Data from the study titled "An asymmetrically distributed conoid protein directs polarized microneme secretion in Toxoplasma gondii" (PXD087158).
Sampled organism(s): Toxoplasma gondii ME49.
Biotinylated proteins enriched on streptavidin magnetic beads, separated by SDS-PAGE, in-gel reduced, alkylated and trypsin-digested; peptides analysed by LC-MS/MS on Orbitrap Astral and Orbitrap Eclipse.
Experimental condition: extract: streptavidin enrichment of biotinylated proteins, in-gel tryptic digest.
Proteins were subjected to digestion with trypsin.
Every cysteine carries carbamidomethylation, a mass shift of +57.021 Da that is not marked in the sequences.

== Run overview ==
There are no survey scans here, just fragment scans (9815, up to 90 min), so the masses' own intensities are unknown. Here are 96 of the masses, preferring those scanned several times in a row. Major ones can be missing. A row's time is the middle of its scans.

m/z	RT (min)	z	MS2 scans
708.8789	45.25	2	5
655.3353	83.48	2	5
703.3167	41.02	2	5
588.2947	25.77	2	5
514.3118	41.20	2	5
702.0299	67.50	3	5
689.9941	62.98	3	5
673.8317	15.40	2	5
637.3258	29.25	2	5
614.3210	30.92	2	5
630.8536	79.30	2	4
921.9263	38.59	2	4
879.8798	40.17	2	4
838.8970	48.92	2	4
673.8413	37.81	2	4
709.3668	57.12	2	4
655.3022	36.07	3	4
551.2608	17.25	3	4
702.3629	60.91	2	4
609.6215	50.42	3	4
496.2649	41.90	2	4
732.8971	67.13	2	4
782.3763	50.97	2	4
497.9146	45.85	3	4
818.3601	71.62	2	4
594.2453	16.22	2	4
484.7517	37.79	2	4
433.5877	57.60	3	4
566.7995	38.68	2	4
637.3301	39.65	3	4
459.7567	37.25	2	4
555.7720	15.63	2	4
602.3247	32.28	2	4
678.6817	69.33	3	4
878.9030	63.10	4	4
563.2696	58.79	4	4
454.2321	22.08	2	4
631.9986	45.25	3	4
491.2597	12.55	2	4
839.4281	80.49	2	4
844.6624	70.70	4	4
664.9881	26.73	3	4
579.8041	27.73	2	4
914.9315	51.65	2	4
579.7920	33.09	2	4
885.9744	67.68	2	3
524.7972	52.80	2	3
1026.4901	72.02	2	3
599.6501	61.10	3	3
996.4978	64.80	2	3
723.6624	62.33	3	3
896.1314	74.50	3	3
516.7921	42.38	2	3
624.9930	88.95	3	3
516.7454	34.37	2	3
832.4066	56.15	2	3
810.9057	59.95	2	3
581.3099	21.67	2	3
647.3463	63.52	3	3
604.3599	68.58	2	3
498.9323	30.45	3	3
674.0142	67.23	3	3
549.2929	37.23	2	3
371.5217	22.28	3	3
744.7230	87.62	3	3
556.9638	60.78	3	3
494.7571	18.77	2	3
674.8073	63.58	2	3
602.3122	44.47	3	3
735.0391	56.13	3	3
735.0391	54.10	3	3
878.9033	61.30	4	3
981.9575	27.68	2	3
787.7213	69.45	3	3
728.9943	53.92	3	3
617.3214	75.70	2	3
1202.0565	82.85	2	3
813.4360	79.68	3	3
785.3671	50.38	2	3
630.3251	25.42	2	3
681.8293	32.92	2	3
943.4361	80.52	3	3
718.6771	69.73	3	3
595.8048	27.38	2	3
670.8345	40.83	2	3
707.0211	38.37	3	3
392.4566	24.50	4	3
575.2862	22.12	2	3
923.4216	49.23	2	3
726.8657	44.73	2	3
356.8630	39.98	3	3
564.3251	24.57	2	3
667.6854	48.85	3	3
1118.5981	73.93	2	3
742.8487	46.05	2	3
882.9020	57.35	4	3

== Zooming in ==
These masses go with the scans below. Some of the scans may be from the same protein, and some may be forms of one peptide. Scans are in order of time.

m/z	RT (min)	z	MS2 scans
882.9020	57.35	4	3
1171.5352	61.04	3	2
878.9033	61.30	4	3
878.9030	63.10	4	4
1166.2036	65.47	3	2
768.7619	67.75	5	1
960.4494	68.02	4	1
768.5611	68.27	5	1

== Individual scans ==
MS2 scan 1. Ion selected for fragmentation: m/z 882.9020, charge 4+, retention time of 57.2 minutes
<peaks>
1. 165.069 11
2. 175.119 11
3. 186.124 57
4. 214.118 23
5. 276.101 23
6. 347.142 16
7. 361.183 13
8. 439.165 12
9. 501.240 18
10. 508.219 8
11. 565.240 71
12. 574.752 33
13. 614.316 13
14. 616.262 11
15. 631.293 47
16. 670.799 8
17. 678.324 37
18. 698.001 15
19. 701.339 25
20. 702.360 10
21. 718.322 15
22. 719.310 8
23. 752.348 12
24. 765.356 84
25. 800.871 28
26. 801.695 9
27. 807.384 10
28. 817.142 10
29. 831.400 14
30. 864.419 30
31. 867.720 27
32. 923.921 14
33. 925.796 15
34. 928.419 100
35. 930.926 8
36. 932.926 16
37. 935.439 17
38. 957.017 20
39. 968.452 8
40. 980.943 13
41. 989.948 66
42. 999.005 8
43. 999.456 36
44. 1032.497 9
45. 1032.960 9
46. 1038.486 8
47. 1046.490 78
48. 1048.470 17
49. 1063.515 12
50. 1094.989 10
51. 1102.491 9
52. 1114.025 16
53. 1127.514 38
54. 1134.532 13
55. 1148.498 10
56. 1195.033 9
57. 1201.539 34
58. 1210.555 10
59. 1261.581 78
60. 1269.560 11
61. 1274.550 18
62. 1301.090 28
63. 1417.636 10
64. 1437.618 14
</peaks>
Candidates, best first:
1) NVSSEVHEHEIPGGQYTNLYM(ox)QAYSLGM(ox)ADR, high
From: pyruvate carboxylase (TGME49_284190, S8F846)
Labelled peaks: 175.119 y(1) +R, 361.183 y(3) +AD, 508.219 y(4) +M(ox), 565.240 y(5) +G, 678.324 y(6) +L, 765.356 y(7) +S, 928.419 y(8) +Y, 999.456 y(9) +A, 1127.514 y(10) +Q, 1274.550 y(11) +M(ox), 1437.618 y(12) +Y, 719.310 y(12)^2+, 214.118 b(2) +NV, 1148.498 b(10), 574.752 b(10)^2+, 1261.581 b(11) +I, 631.293 b(11)^2+, 800.871 b(15)^2+, 932.926 b(17)^2+ +YT, 989.948 b(18)^2+ +N, 1046.490 b(19)^2+ +L, 698.001 b(19)^3+, 752.348 b(20)^3+ +Y, 1201.539 b(21)^2+ +M(ox), 1301.090 b(23)^2+ +QA, 867.720 b(23)^3+, 501.240 y(5)-CH4SO, 864.419 y(8)-CH4SO, 1063.515 y(10)-CH4SO, 1210.555 y(11)-CH4SO, 1048.470 y(18)-H2O^2+, 923.921 b(17)-H2O^2+, 980.943 b(18)-H2O^2+, 186.124 a(2), 276.101 M(ox)Q internal, 439.165 YM(ox)Q internal

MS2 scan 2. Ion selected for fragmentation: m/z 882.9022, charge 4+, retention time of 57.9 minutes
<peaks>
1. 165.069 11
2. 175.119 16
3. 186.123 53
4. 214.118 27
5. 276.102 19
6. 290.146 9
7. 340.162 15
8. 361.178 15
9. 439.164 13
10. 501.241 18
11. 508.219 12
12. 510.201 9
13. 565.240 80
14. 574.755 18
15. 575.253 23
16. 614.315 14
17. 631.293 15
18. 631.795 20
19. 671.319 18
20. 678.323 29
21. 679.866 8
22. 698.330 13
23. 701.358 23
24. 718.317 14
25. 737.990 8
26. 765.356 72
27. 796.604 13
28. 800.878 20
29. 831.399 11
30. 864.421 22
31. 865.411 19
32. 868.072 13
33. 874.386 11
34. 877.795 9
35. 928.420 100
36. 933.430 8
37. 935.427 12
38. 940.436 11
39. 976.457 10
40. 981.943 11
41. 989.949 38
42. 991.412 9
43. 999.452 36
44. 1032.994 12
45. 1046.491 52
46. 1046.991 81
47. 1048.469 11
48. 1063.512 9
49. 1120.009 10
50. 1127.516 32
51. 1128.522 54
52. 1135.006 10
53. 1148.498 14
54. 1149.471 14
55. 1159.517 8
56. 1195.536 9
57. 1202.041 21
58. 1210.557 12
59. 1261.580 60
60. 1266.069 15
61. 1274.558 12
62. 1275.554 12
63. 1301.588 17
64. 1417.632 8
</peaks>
The same precursor as scan 1. Recurring here: that scan's y(4), y(5), y(6), y(7), y(8), y(9), y(10) and y(11).
Candidates, best first:
1) NVSSEVHEHEIPGGQYTNLYM(ox)QAYSLGM(ox)ADR, high
From: pyruvate carboxylase (TGME49_284190, S8F846)
Labelled peaks: 175.119 y(1) +R, 290.146 y(2) +D, 508.219 y(4) +M(ox)A, 565.240 y(5) +G, 678.323 y(6) +L, 765.356 y(7) +S, 928.420 y(8) +Y, 999.452 y(9) +A, 1127.516 y(10) +Q, 1274.558 y(11) +M(ox), 214.118 b(2) +NV, 1148.498 b(10), 574.755 b(10)^2+, 1261.580 b(11) +I, 631.293 b(11)^2+, 800.878 b(15)^2+, 989.949 b(18)^2+ +YTN, 1046.491 b(19)^2+ +L, 501.241 y(5)-CH4SO, 701.358 y(7)-CH4SO, 864.421 y(8)-CH4SO, 1063.512 y(10)-CH4SO, 1210.557 y(11)-CH4SO, 874.386 y(15)-H2O^2+, 1048.469 y(18)-H2O^2+, 1417.632 b(25)-NH3^2+, 186.123 a(2), 276.102 M(ox)Q internal, 340.162 PGGQ internal, 439.164 YM(ox)Q internal, 510.201 YM(ox)QA internal, 575.253 b(10)^2+ iso1, 631.795 b(11)^2+ iso1, 1046.991 b(19)^2+ iso1, 1275.554 y(11) iso1

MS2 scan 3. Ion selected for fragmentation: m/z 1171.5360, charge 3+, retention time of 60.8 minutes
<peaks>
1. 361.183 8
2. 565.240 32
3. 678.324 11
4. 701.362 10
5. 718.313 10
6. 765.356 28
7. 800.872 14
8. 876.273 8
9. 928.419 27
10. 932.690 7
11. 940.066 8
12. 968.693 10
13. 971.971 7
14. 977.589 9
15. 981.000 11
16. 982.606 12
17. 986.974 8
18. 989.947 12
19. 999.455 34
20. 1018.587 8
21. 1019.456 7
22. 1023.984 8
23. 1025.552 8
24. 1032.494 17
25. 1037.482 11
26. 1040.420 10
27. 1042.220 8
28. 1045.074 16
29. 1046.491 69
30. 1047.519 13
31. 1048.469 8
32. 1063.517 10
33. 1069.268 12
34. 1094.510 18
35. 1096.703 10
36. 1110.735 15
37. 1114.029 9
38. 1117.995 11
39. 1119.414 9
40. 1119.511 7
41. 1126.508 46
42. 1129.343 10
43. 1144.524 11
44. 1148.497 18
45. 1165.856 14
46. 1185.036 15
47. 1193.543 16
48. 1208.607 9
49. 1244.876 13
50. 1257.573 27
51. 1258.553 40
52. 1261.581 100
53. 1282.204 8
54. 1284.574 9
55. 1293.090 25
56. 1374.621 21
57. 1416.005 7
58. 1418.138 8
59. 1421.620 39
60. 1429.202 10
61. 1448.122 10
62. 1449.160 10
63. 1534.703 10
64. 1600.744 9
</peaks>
Against scan 1, this peptide measures about 15.99 Da lighter. The peaks in common include that scan's b(18)^2+, b(19)^2+, y(3), y(5), y(6), y(7), y(8) and y(9). Shifted by that mass, divided by the ion's charge: that scan's b(21)^2+ to 1193.543, b(23)^2+ to 1293.090, y(11) to 1258.553, y(12) to 1421.620.
Candidates, best first:
1) NVSSEVHEHEIPGGQYTNLYMQAYSLGM(ox)ADR, high
From: pyruvate carboxylase (TGME49_284190, S8F846)
Labelled peaks: 361.183 y(3) +ADR, 565.240 y(5) +GM(ox), 678.324 y(6) +L, 765.356 y(7) +S, 928.419 y(8) +Y, 999.455 y(9) +A, 1258.553 y(11) +MQ, 1421.620 y(12) +Y, 1534.703 y(13) +L, 1126.508 y(20)^2+, 1449.160 y(25)^2+, 1019.456 b(9), 1148.497 b(10) +E, 1261.581 b(11) +I, 1600.744 b(15), 800.872 b(15)^2+, 989.947 b(18)^2+ +YTN, 1046.491 b(19)^2+ +L, 1193.543 b(21)^2+ +YM, 1257.573 b(22)^2+ +Q, 1293.090 b(23)^2+ +A, 1374.621 b(24)^2+ +Y, 1418.138 b(25)^2+ +S, 701.362 y(7)-CH4SO, 1063.517 y(10)-CH4SO, 1094.510 y(20)-CH4SO^2+, 1117.995 y(20)-NH3^2+, 1037.482 b(19)-H2O^2+, 1119.511 b(20)-NH3^2+, 1185.036 b(21)-NH3^2+, 1284.574 b(23)-NH3^2+, 1165.856 parent-NH3^3+

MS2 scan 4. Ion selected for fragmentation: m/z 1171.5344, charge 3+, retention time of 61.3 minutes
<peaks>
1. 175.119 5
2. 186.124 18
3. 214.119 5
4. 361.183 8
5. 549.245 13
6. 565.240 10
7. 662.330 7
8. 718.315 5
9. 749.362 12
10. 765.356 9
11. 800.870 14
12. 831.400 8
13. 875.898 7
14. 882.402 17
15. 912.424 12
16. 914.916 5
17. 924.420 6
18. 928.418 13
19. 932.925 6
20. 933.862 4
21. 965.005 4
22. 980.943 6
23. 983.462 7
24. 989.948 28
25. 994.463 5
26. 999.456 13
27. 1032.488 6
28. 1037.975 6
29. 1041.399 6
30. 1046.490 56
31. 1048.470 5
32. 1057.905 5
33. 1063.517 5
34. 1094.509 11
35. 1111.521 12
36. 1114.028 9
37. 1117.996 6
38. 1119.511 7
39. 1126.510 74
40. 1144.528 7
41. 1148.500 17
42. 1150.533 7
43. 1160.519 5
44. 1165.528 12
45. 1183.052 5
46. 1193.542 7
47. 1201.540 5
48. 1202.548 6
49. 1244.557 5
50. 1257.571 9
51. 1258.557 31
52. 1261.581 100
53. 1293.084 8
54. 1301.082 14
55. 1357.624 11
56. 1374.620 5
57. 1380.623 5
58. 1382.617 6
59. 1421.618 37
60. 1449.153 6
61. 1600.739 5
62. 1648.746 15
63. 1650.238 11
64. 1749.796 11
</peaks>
The same precursor as scan 3. A modification may sit on another residue here, which would move the fragments between the two sites. The peaks in common include scan 3's b(15)^2+, b(18)^2+, b(19)^2+, y(3), y(11), y(12), y(20)^2+ and y(25)^2+.
Candidates, best first:
1) NVSSEVHEHEIPGGQYTNLYM(ox)QAYSLGMADR, high
From: pyruvate carboxylase (TGME49_284190, S8F846)
Labelled peaks: 175.119 y(1) +R, 361.183 y(3) +AD, 549.245 y(5) +GM, 662.330 y(6) +L, 749.362 y(7) +S, 912.424 y(8) +Y, 983.462 y(9) +A, 1111.521 y(10) +Q, 1258.557 y(11) +M(ox), 1421.618 y(12) +Y, 1648.746 y(14) +NL, 1749.796 y(15) +T, 1126.510 y(20)^2+, 1183.052 y(21)^2+ +I, 1380.623 y(24)^2+ +EHE, 1449.153 y(25)^2+ +H, 1650.238 y(29)^2+, 214.119 b(2) +NV, 882.402 b(8), 1148.500 b(10) +HE, 1261.581 b(11) +I, 1600.739 b(15), 800.870 b(15)^2+, 932.925 b(17)^2+ +YT, 989.948 b(18)^2+ +N, 1046.490 b(19)^2+ +L, 1201.540 b(21)^2+ +YM(ox), 1301.082 b(23)^2+ +QA, 1382.617 b(24)^2+ +Y, 1357.624 y(12)-CH4SO, 1094.509 y(20)-CH4SO^2+, 1117.996 y(20)-NH3^2+, 1244.557 b(11)-NH3, 924.420 b(17)-NH3^2+, 980.943 b(18)-H2O^2+, 1037.975 b(19)-NH3^2+, 1119.511 b(20)-NH3^2+, 186.124 a(2), 1165.528 parent-H2O^3+

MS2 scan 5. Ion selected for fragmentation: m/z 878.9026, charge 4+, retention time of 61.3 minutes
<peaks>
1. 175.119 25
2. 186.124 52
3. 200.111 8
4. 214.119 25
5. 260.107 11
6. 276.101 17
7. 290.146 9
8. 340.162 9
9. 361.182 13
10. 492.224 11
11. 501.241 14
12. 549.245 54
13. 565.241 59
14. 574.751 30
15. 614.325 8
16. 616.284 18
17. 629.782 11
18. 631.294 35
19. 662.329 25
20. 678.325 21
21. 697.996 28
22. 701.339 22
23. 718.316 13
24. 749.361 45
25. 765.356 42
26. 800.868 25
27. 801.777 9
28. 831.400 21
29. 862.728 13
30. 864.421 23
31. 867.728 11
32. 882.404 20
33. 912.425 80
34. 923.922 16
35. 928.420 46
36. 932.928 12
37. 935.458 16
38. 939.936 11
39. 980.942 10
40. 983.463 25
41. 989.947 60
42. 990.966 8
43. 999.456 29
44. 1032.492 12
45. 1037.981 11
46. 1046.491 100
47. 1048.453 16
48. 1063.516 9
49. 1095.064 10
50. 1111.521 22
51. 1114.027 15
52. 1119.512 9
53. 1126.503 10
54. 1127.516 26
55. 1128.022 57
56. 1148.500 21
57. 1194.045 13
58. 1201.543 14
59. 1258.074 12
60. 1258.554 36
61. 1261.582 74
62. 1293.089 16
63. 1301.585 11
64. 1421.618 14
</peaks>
Same neutral mass as scan 4, at another charge and at about the same time. Recurring here: that scan's y(6), y(7), y(8), y(9), y(10), y(11), y(12) and y(20)^2+.
Candidates, best first:
1) NVSSEVHEHEIPGGQYTNLYM(ox)QAYSLGMADR, medium
2) NVSSEVHEHEIPGGQYTNLYMQAYSLGM(ox)ADR, very low
The peaks do not settle the modification site.
From: pyruvate carboxylase (TGME49_284190, S8F846)
Labelled peaks, assuming the first: 175.119 y(1) +R, 290.146 y(2) +D, 361.182 y(3) +A, 492.224 y(4) +M, 549.245 y(5) +G, 662.329 y(6) +L, 749.361 y(7) +S, 912.425 y(8) +Y, 983.463 y(9) +A, 1111.521 y(10) +Q, 1258.554 y(11) +M(ox), 629.782 y(11)^2+, 1421.618 y(12) +Y, 1126.503 y(20)^2+, 999.456 y(26)^3+, 214.119 b(2) +NV, 1148.500 b(10), 574.751 b(10)^2+, 1261.582 b(11) +I, 631.294 b(11)^2+, 800.868 b(15)^2+, 932.928 b(17)^2+ +YT, 989.947 b(18)^2+ +N, 1046.491 b(19)^2+ +L, 697.996 b(19)^3+, 1128.022 b(20)^2+ +Y, 1201.543 b(21)^2+ +M(ox), 867.728 b(23)^3+ +QA, 923.922 b(17)-H2O^2+, 980.942 b(18)-H2O^2+, 1037.981 b(19)-NH3^2+, 1119.512 b(20)-NH3^2+, 186.124 a(2), 260.107 GMA internal, 276.101 M(ox)Q internal, 340.162 PGGQ internal

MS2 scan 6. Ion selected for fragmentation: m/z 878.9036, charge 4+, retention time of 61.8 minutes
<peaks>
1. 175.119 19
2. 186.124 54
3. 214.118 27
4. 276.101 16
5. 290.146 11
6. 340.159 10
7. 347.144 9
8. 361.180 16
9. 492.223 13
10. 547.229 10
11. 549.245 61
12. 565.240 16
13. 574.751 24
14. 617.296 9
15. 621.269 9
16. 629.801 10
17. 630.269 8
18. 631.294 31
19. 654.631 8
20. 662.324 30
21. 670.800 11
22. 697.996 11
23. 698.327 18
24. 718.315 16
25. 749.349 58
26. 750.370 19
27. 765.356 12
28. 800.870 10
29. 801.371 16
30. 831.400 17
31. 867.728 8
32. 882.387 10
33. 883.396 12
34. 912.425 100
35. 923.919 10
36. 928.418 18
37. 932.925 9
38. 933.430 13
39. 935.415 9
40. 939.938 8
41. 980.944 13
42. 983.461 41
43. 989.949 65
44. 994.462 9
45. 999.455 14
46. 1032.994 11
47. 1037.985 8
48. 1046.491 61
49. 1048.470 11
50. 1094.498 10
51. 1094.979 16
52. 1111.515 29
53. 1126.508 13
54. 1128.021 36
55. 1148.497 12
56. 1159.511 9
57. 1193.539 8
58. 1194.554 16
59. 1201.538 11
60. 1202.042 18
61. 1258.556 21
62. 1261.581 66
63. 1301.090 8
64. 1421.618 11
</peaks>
Same neutral mass as scan 3, in a different charge state. A modification may sit on another residue here, which would move the fragments between the two sites. The peaks in common include scan 3's b(11), b(15)^2+, b(18)^2+, b(19)^2+, y(3), y(11), y(12) and y(20)^2+.
Candidates, best first:
1) NVSSEVHEHEIPGGQYTNLYM(ox)QAYSLGMADR, high
From: pyruvate carboxylase (TGME49_284190, S8F846)
Labelled peaks: 175.119 y(1) +R, 290.146 y(2) +D, 361.180 y(3) +A, 492.223 y(4) +M, 549.245 y(5) +G, 662.324 y(6) +L, 912.425 y(8) +YS, 983.461 y(9) +A, 1111.515 y(10) +Q, 1258.556 y(11) +M(ox), 1421.618 y(12) +Y, 1126.508 y(20)^2+, 999.455 y(26)^3+, 214.118 b(2) +NV, 882.387 b(8), 1148.497 b(10) +HE, 574.751 b(10)^2+, 1261.581 b(11) +I, 631.294 b(11)^2+, 800.870 b(15)^2+, 932.925 b(17)^2+ +YT, 989.949 b(18)^2+ +N, 1046.491 b(19)^2+ +L, 697.996 b(19)^3+, 1128.021 b(20)^2+ +Y, 1201.538 b(21)^2+ +M(ox), 1301.090 b(23)^2+ +QA, 867.728 b(23)^3+, 1094.498 y(10)-NH3, 1194.554 y(11)-CH4SO, 621.269 y(11)-NH3^2+, 923.919 b(17)-H2O^2+, 980.944 b(18)-H2O^2+, 1037.985 b(19)-NH3^2+, 186.124 a(2), 276.101 M(ox)Q internal, 340.159 PGGQ internal, 698.327 b(19)^3+ iso1, 801.371 b(15)^2+ iso1, 933.430 b(17)^2+ iso1, 1202.042 b(21)^2+ iso1

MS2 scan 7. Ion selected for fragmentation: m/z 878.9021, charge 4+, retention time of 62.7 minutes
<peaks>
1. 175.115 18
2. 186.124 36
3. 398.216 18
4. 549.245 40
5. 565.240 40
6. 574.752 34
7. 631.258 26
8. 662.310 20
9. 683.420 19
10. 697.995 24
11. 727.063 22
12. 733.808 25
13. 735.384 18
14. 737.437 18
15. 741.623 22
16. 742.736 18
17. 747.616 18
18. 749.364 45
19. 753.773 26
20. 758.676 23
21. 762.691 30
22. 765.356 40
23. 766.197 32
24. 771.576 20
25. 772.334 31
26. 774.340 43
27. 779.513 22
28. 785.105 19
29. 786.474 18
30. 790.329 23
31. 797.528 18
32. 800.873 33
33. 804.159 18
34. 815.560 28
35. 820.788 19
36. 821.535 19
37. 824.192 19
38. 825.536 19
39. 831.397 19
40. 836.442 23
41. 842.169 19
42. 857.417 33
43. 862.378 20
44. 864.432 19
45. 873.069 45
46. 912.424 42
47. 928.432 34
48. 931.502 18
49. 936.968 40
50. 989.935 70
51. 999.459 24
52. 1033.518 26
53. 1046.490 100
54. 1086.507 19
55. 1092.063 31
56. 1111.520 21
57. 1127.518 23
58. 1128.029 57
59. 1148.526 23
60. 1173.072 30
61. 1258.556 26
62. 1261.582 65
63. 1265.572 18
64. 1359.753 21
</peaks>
Candidates, best first:
1) NVSSEVHEHEIPGGQYTNLYMQAYSLGM(ox)ADR, low
2) NVSSEVHEHEIPGGQYTNLYM(ox)QAYSLGMADR, low
The peaks do not settle the modification site.
From: pyruvate carboxylase (TGME49_284190, S8F846)
Labelled peaks, assuming the first: 565.240 y(5), 765.356 y(7) +SL, 999.459 y(9) +AY, 1127.518 y(10) +Q, 1258.556 y(11) +M, 574.752 b(10)^2+, 1261.582 b(11) +I, 800.873 b(15)^2+, 1046.490 b(19)^2+, 697.995 b(19)^3+, 1128.029 b(20)^2+ +Y, 186.124 a(2)

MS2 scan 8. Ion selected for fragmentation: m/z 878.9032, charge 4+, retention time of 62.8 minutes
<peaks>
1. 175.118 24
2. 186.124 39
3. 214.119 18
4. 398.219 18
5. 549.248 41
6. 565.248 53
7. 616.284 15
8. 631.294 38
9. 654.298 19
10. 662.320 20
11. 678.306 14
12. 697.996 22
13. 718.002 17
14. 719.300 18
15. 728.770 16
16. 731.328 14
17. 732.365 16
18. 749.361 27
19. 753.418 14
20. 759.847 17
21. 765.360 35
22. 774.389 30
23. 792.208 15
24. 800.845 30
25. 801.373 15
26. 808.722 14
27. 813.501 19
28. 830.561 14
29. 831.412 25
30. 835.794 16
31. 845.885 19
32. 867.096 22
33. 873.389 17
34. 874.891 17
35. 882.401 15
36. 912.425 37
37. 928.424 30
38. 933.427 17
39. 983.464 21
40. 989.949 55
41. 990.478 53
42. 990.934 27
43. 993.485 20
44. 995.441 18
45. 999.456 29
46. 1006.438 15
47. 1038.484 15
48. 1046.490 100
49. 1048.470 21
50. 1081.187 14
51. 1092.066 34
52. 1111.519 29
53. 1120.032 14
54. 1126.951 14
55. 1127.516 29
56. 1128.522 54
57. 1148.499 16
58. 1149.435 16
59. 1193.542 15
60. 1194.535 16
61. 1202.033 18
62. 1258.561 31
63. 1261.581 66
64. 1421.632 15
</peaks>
Same precursor as scan 6. The peaks in common include scan 6's y(1), y(5), y(8), y(9), y(10), y(11), y(12) and y(26)^3+.
Candidates, best first:
1) NVSSEVHEHEIPGGQYTNLYM(ox)QAYSLGMADR, fairly high
2) NVSSEVHEHEIPGGQYTNLYMQAYSLGM(ox)ADR, very low
The peaks do not settle the modification site.
From: pyruvate carboxylase (TGME49_284190, S8F846)
Labelled peaks, assuming the first: 175.118 y(1) +R, 549.248 y(5), 749.361 y(7) +SL, 912.425 y(8) +Y, 983.464 y(9) +A, 1111.519 y(10) +Q, 1258.561 y(11) +M(ox), 1421.632 y(12) +Y, 999.456 y(26)^3+, 214.119 b(2) +NV, 882.401 b(8), 1148.499 b(10) +HE, 1261.581 b(11) +I, 631.294 b(11)^2+, 989.949 b(18)^2+, 1046.490 b(19)^2+ +L, 697.996 b(19)^3+, 873.389 b(16)-H2O^2+, 186.124 a(2)

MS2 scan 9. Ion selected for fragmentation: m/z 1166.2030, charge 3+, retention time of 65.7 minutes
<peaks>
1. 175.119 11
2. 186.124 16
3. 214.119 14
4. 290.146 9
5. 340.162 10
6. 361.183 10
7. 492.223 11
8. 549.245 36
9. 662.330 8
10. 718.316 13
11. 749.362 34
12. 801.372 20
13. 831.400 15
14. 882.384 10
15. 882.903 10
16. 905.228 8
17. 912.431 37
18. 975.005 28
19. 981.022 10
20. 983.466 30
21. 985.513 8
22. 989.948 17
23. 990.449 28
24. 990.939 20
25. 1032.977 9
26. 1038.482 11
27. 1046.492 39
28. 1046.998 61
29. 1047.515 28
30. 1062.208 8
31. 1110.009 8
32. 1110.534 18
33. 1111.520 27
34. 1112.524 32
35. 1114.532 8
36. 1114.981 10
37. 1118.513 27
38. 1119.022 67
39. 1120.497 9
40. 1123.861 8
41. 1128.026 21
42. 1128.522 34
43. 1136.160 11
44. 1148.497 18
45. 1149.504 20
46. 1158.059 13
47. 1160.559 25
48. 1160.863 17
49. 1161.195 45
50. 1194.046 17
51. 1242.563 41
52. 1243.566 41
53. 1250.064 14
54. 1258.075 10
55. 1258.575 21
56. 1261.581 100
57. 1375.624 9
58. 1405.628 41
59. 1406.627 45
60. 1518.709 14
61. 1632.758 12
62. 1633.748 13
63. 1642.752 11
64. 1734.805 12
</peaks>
Relative to scan 4, the neutral mass is about 15.99 Da lighter. The peaks in common include that scan's y(1), y(3), y(5), y(6), y(7), y(8), y(9) and y(10). Shifted by that mass, divided by the ion's charge: scan 4's y(11) to 1242.563, y(12) to 1405.628, y(14) to 1632.758, y(20)^2+ to 1118.513.
Candidates, best first:
1) NVSSEVHEHEIPGGQYTNLYMQAYSLGMADR, high
From: pyruvate carboxylase (TGME49_284190, S8F846)
Labelled peaks: 175.119 y(1) +R, 290.146 y(2) +D, 361.183 y(3) +A, 492.223 y(4) +M, 549.245 y(5) +G, 662.330 y(6) +L, 749.362 y(7) +S, 912.431 y(8) +Y, 983.466 y(9) +A, 1111.520 y(10) +Q, 1242.563 y(11) +M, 1405.628 y(12) +Y, 1518.709 y(13) +L, 1632.758 y(14) +N, 1118.513 y(20)^2+, 214.119 b(2) +NV, 1148.497 b(10), 1261.581 b(11) +I, 989.948 b(18)^2+, 1046.492 b(19)^2+ +L, 1128.026 b(20)^2+ +Y, 1110.009 y(20)-NH3^2+, 1243.566 b(11)-H2O, 1119.022 b(20)-H2O^2+, 186.124 a(2), 1120.497 a(10), 340.162 PGGQ internal, 990.449 b(18)^2+ iso1, 1046.998 b(19)^2+ iso1, 1112.524 y(10) iso1, 1128.522 b(20)^2+ iso1, 1149.504 b(10) iso1, 1406.627 y(12) iso1, 1633.748 y(14) iso1

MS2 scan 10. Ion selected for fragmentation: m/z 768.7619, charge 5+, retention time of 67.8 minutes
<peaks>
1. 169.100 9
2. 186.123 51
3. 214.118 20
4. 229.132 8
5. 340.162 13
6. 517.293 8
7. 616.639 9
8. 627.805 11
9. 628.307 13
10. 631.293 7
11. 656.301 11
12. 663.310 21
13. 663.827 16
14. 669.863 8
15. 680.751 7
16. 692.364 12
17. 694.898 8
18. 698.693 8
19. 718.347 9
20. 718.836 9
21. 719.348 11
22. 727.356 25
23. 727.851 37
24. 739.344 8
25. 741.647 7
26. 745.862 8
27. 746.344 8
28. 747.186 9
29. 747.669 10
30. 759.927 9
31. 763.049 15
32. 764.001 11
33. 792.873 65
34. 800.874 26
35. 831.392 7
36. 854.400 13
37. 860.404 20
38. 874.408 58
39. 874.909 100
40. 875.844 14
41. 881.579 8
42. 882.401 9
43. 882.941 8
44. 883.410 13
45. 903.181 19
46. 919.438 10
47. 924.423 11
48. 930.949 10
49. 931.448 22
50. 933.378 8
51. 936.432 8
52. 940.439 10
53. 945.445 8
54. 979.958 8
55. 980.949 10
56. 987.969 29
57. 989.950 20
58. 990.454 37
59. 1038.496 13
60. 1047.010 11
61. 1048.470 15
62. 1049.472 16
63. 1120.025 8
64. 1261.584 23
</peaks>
Candidates, best first:
1) NVSSEVHEHEIPGGQYTNLYMQAYSLGMADRWR with an M+1 precursor, fairly high
From: pyruvate carboxylase (TGME49_284190, S8F846)
Labelled peaks: 627.805 y(10)^2+, 727.356 y(12)^2+ +QA, 792.873 y(13)^2+ +M, 874.408 y(14)^2+ +Y, 930.949 y(15)^2+ +L, 987.969 y(16)^2+ +N, 1038.496 y(17)^2+ +T, 1120.025 y(18)^2+ +Y, 214.118 b(2) +NV, 882.401 b(8), 1261.584 b(11) +HEI, 631.293 b(11)^2+, 800.874 b(15)^2+, 989.950 b(18)^2+ +YTN, 718.347 y(12)-H2O^2+, 718.836 y(12)-NH3^2+, 924.423 b(17)-NH3^2+, 980.949 b(18)-H2O^2+, 186.123 a(2), 854.400 a(8), 340.162 PGGQ internal, 628.307 y(10)^2+ iso1, 874.909 y(14)^2+ iso1, 883.410 b(8) iso1, 931.448 y(15)^2+ iso1, 990.454 b(18)^2+ iso1

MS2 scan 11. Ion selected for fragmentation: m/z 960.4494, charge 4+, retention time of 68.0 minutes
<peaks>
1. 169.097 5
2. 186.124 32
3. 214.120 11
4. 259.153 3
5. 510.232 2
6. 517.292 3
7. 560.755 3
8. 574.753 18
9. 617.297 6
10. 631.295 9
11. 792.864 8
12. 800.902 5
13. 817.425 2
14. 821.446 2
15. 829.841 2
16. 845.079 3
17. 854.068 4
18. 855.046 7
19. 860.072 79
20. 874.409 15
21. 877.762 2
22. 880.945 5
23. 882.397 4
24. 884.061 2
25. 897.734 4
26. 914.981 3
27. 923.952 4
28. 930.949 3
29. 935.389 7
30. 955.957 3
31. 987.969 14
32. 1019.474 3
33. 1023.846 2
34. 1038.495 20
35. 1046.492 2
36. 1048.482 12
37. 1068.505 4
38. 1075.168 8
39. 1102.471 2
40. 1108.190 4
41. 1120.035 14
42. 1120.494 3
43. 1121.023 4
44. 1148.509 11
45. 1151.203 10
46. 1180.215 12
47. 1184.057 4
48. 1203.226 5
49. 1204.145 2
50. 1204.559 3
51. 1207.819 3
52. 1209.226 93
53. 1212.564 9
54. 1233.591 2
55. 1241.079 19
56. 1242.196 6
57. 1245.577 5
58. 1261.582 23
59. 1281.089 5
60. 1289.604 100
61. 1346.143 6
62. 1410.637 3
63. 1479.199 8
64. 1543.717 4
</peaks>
Relative to scan 9, the neutral mass is about 342.18 Da heavier. Shared peaks include that scan's b(2), b(10), b(11) and b(19)^2+. Shifted by that mass, divided by the ion's charge: scan 9's y(20)^2+ to 1289.604 (y(22)^2+ here).
Candidates, best first:
1) NVSSEVHEHEIPGGQYTNLYMQAYSLGMADRWR, high
From: pyruvate carboxylase (TGME49_284190, S8F846)
Labelled peaks: 259.153 y(3)^2+ +RWR, 874.409 y(14)^2+, 930.949 y(15)^2+ +L, 987.969 y(16)^2+ +N, 1038.495 y(17)^2+ +T, 1120.035 y(18)^2+ +Y, 1184.057 y(19)^2+ +Q, 1212.564 y(20)^2+ +G, 1241.079 y(21)^2+ +G, 1289.604 y(22)^2+ +P, 860.072 y(22)^3+, 1346.143 y(23)^2+ +I, 1479.199 y(25)^2+ +HE, 1543.717 y(26)^2+ +E, 1075.168 y(27)^3+ +H, 1108.190 y(28)^3+ +V, 1151.203 y(29)^3+ +E, 1180.215 y(30)^3+ +S, 1209.226 y(31)^3+ +S, 214.120 b(2) +NV, 882.397 b(8), 510.232 b(9)^2+ +H, 1148.509 b(10) +E, 574.753 b(10)^2+, 1261.582 b(11) +I, 631.295 b(11)^2+, 1046.492 b(19)^2+, 1281.089 y(22)-NH3^2+, 186.124 a(2), 1233.591 a(11)

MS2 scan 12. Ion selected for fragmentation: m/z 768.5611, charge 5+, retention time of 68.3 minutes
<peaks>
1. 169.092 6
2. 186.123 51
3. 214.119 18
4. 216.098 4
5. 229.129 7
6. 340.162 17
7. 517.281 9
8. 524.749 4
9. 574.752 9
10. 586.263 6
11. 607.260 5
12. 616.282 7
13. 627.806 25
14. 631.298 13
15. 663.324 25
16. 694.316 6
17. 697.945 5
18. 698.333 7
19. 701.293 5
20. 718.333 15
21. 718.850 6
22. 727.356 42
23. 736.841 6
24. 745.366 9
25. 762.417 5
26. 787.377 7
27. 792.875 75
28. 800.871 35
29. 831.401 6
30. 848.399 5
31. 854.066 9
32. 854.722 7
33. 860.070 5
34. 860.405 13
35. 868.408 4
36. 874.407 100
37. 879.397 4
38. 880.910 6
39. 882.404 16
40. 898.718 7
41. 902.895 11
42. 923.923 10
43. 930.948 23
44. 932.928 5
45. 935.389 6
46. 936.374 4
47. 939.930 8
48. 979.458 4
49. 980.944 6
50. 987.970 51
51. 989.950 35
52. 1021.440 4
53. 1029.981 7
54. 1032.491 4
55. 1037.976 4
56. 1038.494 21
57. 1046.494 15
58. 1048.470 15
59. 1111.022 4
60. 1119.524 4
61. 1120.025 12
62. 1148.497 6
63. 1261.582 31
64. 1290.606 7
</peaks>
The same neutral mass as scan 11, at another charge and at about the same time. Shared peaks include that scan's b(11)^2+, b(19)^2+, y(14)^2+, y(15)^2+, y(16)^2+, y(17)^2+, y(18)^2+ and y(22)^3+.
Candidates, best first:
1) NVSSEVHEHEIPGGQYTNLYMQAYSLGMADRWR, fairly high
From: pyruvate carboxylase (TGME49_284190, S8F846)
Labelled peaks: 627.806 y(10)^2+, 663.324 y(11)^2+ +A, 727.356 y(12)^2+ +Q, 792.875 y(13)^2+ +M, 874.407 y(14)^2+ +Y, 930.948 y(15)^2+ +L, 987.970 y(16)^2+ +N, 1038.494 y(17)^2+ +T, 1120.025 y(18)^2+ +Y, 860.070 y(22)^3+, 214.119 b(2) +NV, 882.404 b(8), 1148.497 b(10) +HE, 574.752 b(10)^2+, 1261.582 b(11) +I, 631.298 b(11)^2+, 736.841 b(14)^2+ +PGG, 800.871 b(15)^2+ +Q, 932.928 b(17)^2+ +YT, 989.950 b(18)^2+ +N, 1046.494 b(19)^2+ +L, 979.458 y(16)-NH3^2+, 1029.981 y(17)-NH3^2+, 1111.022 y(18)-H2O^2+, 923.923 b(17)-H2O^2+, 980.944 b(18)-H2O^2+, 1037.976 b(19)-NH3^2+, 186.123 a(2), 216.098 TN internal, 340.162 PGGQ internal, 860.405 y(22)^3+ iso1

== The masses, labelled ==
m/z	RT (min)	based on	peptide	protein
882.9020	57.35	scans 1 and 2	NVSSEVHEHEIPGGQYTNLYM(ox)QAYSLGM(ox)ADR	pyruvate carboxylase (S8F846)
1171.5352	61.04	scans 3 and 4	NVSSEVHEHEIPGGQYTNLYMQAYSLGM(ox)ADR	pyruvate carboxylase (S8F846)
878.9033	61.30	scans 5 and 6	NVSSEVHEHEIPGGQYTNLYM(ox)QAYSLGMADR	pyruvate carboxylase (S8F846)
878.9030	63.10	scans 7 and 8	NVSSEVHEHEIPGGQYTNLYM(ox)QAYSLGMADR (site uncertain)	pyruvate carboxylase (S8F846)
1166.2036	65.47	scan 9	NVSSEVHEHEIPGGQYTNLYMQAYSLGMADR	pyruvate carboxylase (S8F846)
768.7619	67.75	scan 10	NVSSEVHEHEIPGGQYTNLYMQAYSLGMADRWR with an M+1 precursor	pyruvate carboxylase (S8F846)
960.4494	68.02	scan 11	NVSSEVHEHEIPGGQYTNLYMQAYSLGMADRWR	pyruvate carboxylase (S8F846)
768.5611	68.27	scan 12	NVSSEVHEHEIPGGQYTNLYMQAYSLGMADRWR	pyruvate carboxylase (S8F846)

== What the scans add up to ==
- Scans 1, 2, 3, 4, 5, 6, 7, 8, 9, 10, 11 and 12: 2 peptides of pyruvate carboxylase (TGME49_284190, S8F846). These scans cover residues 1070-1102 of its 1391 residues.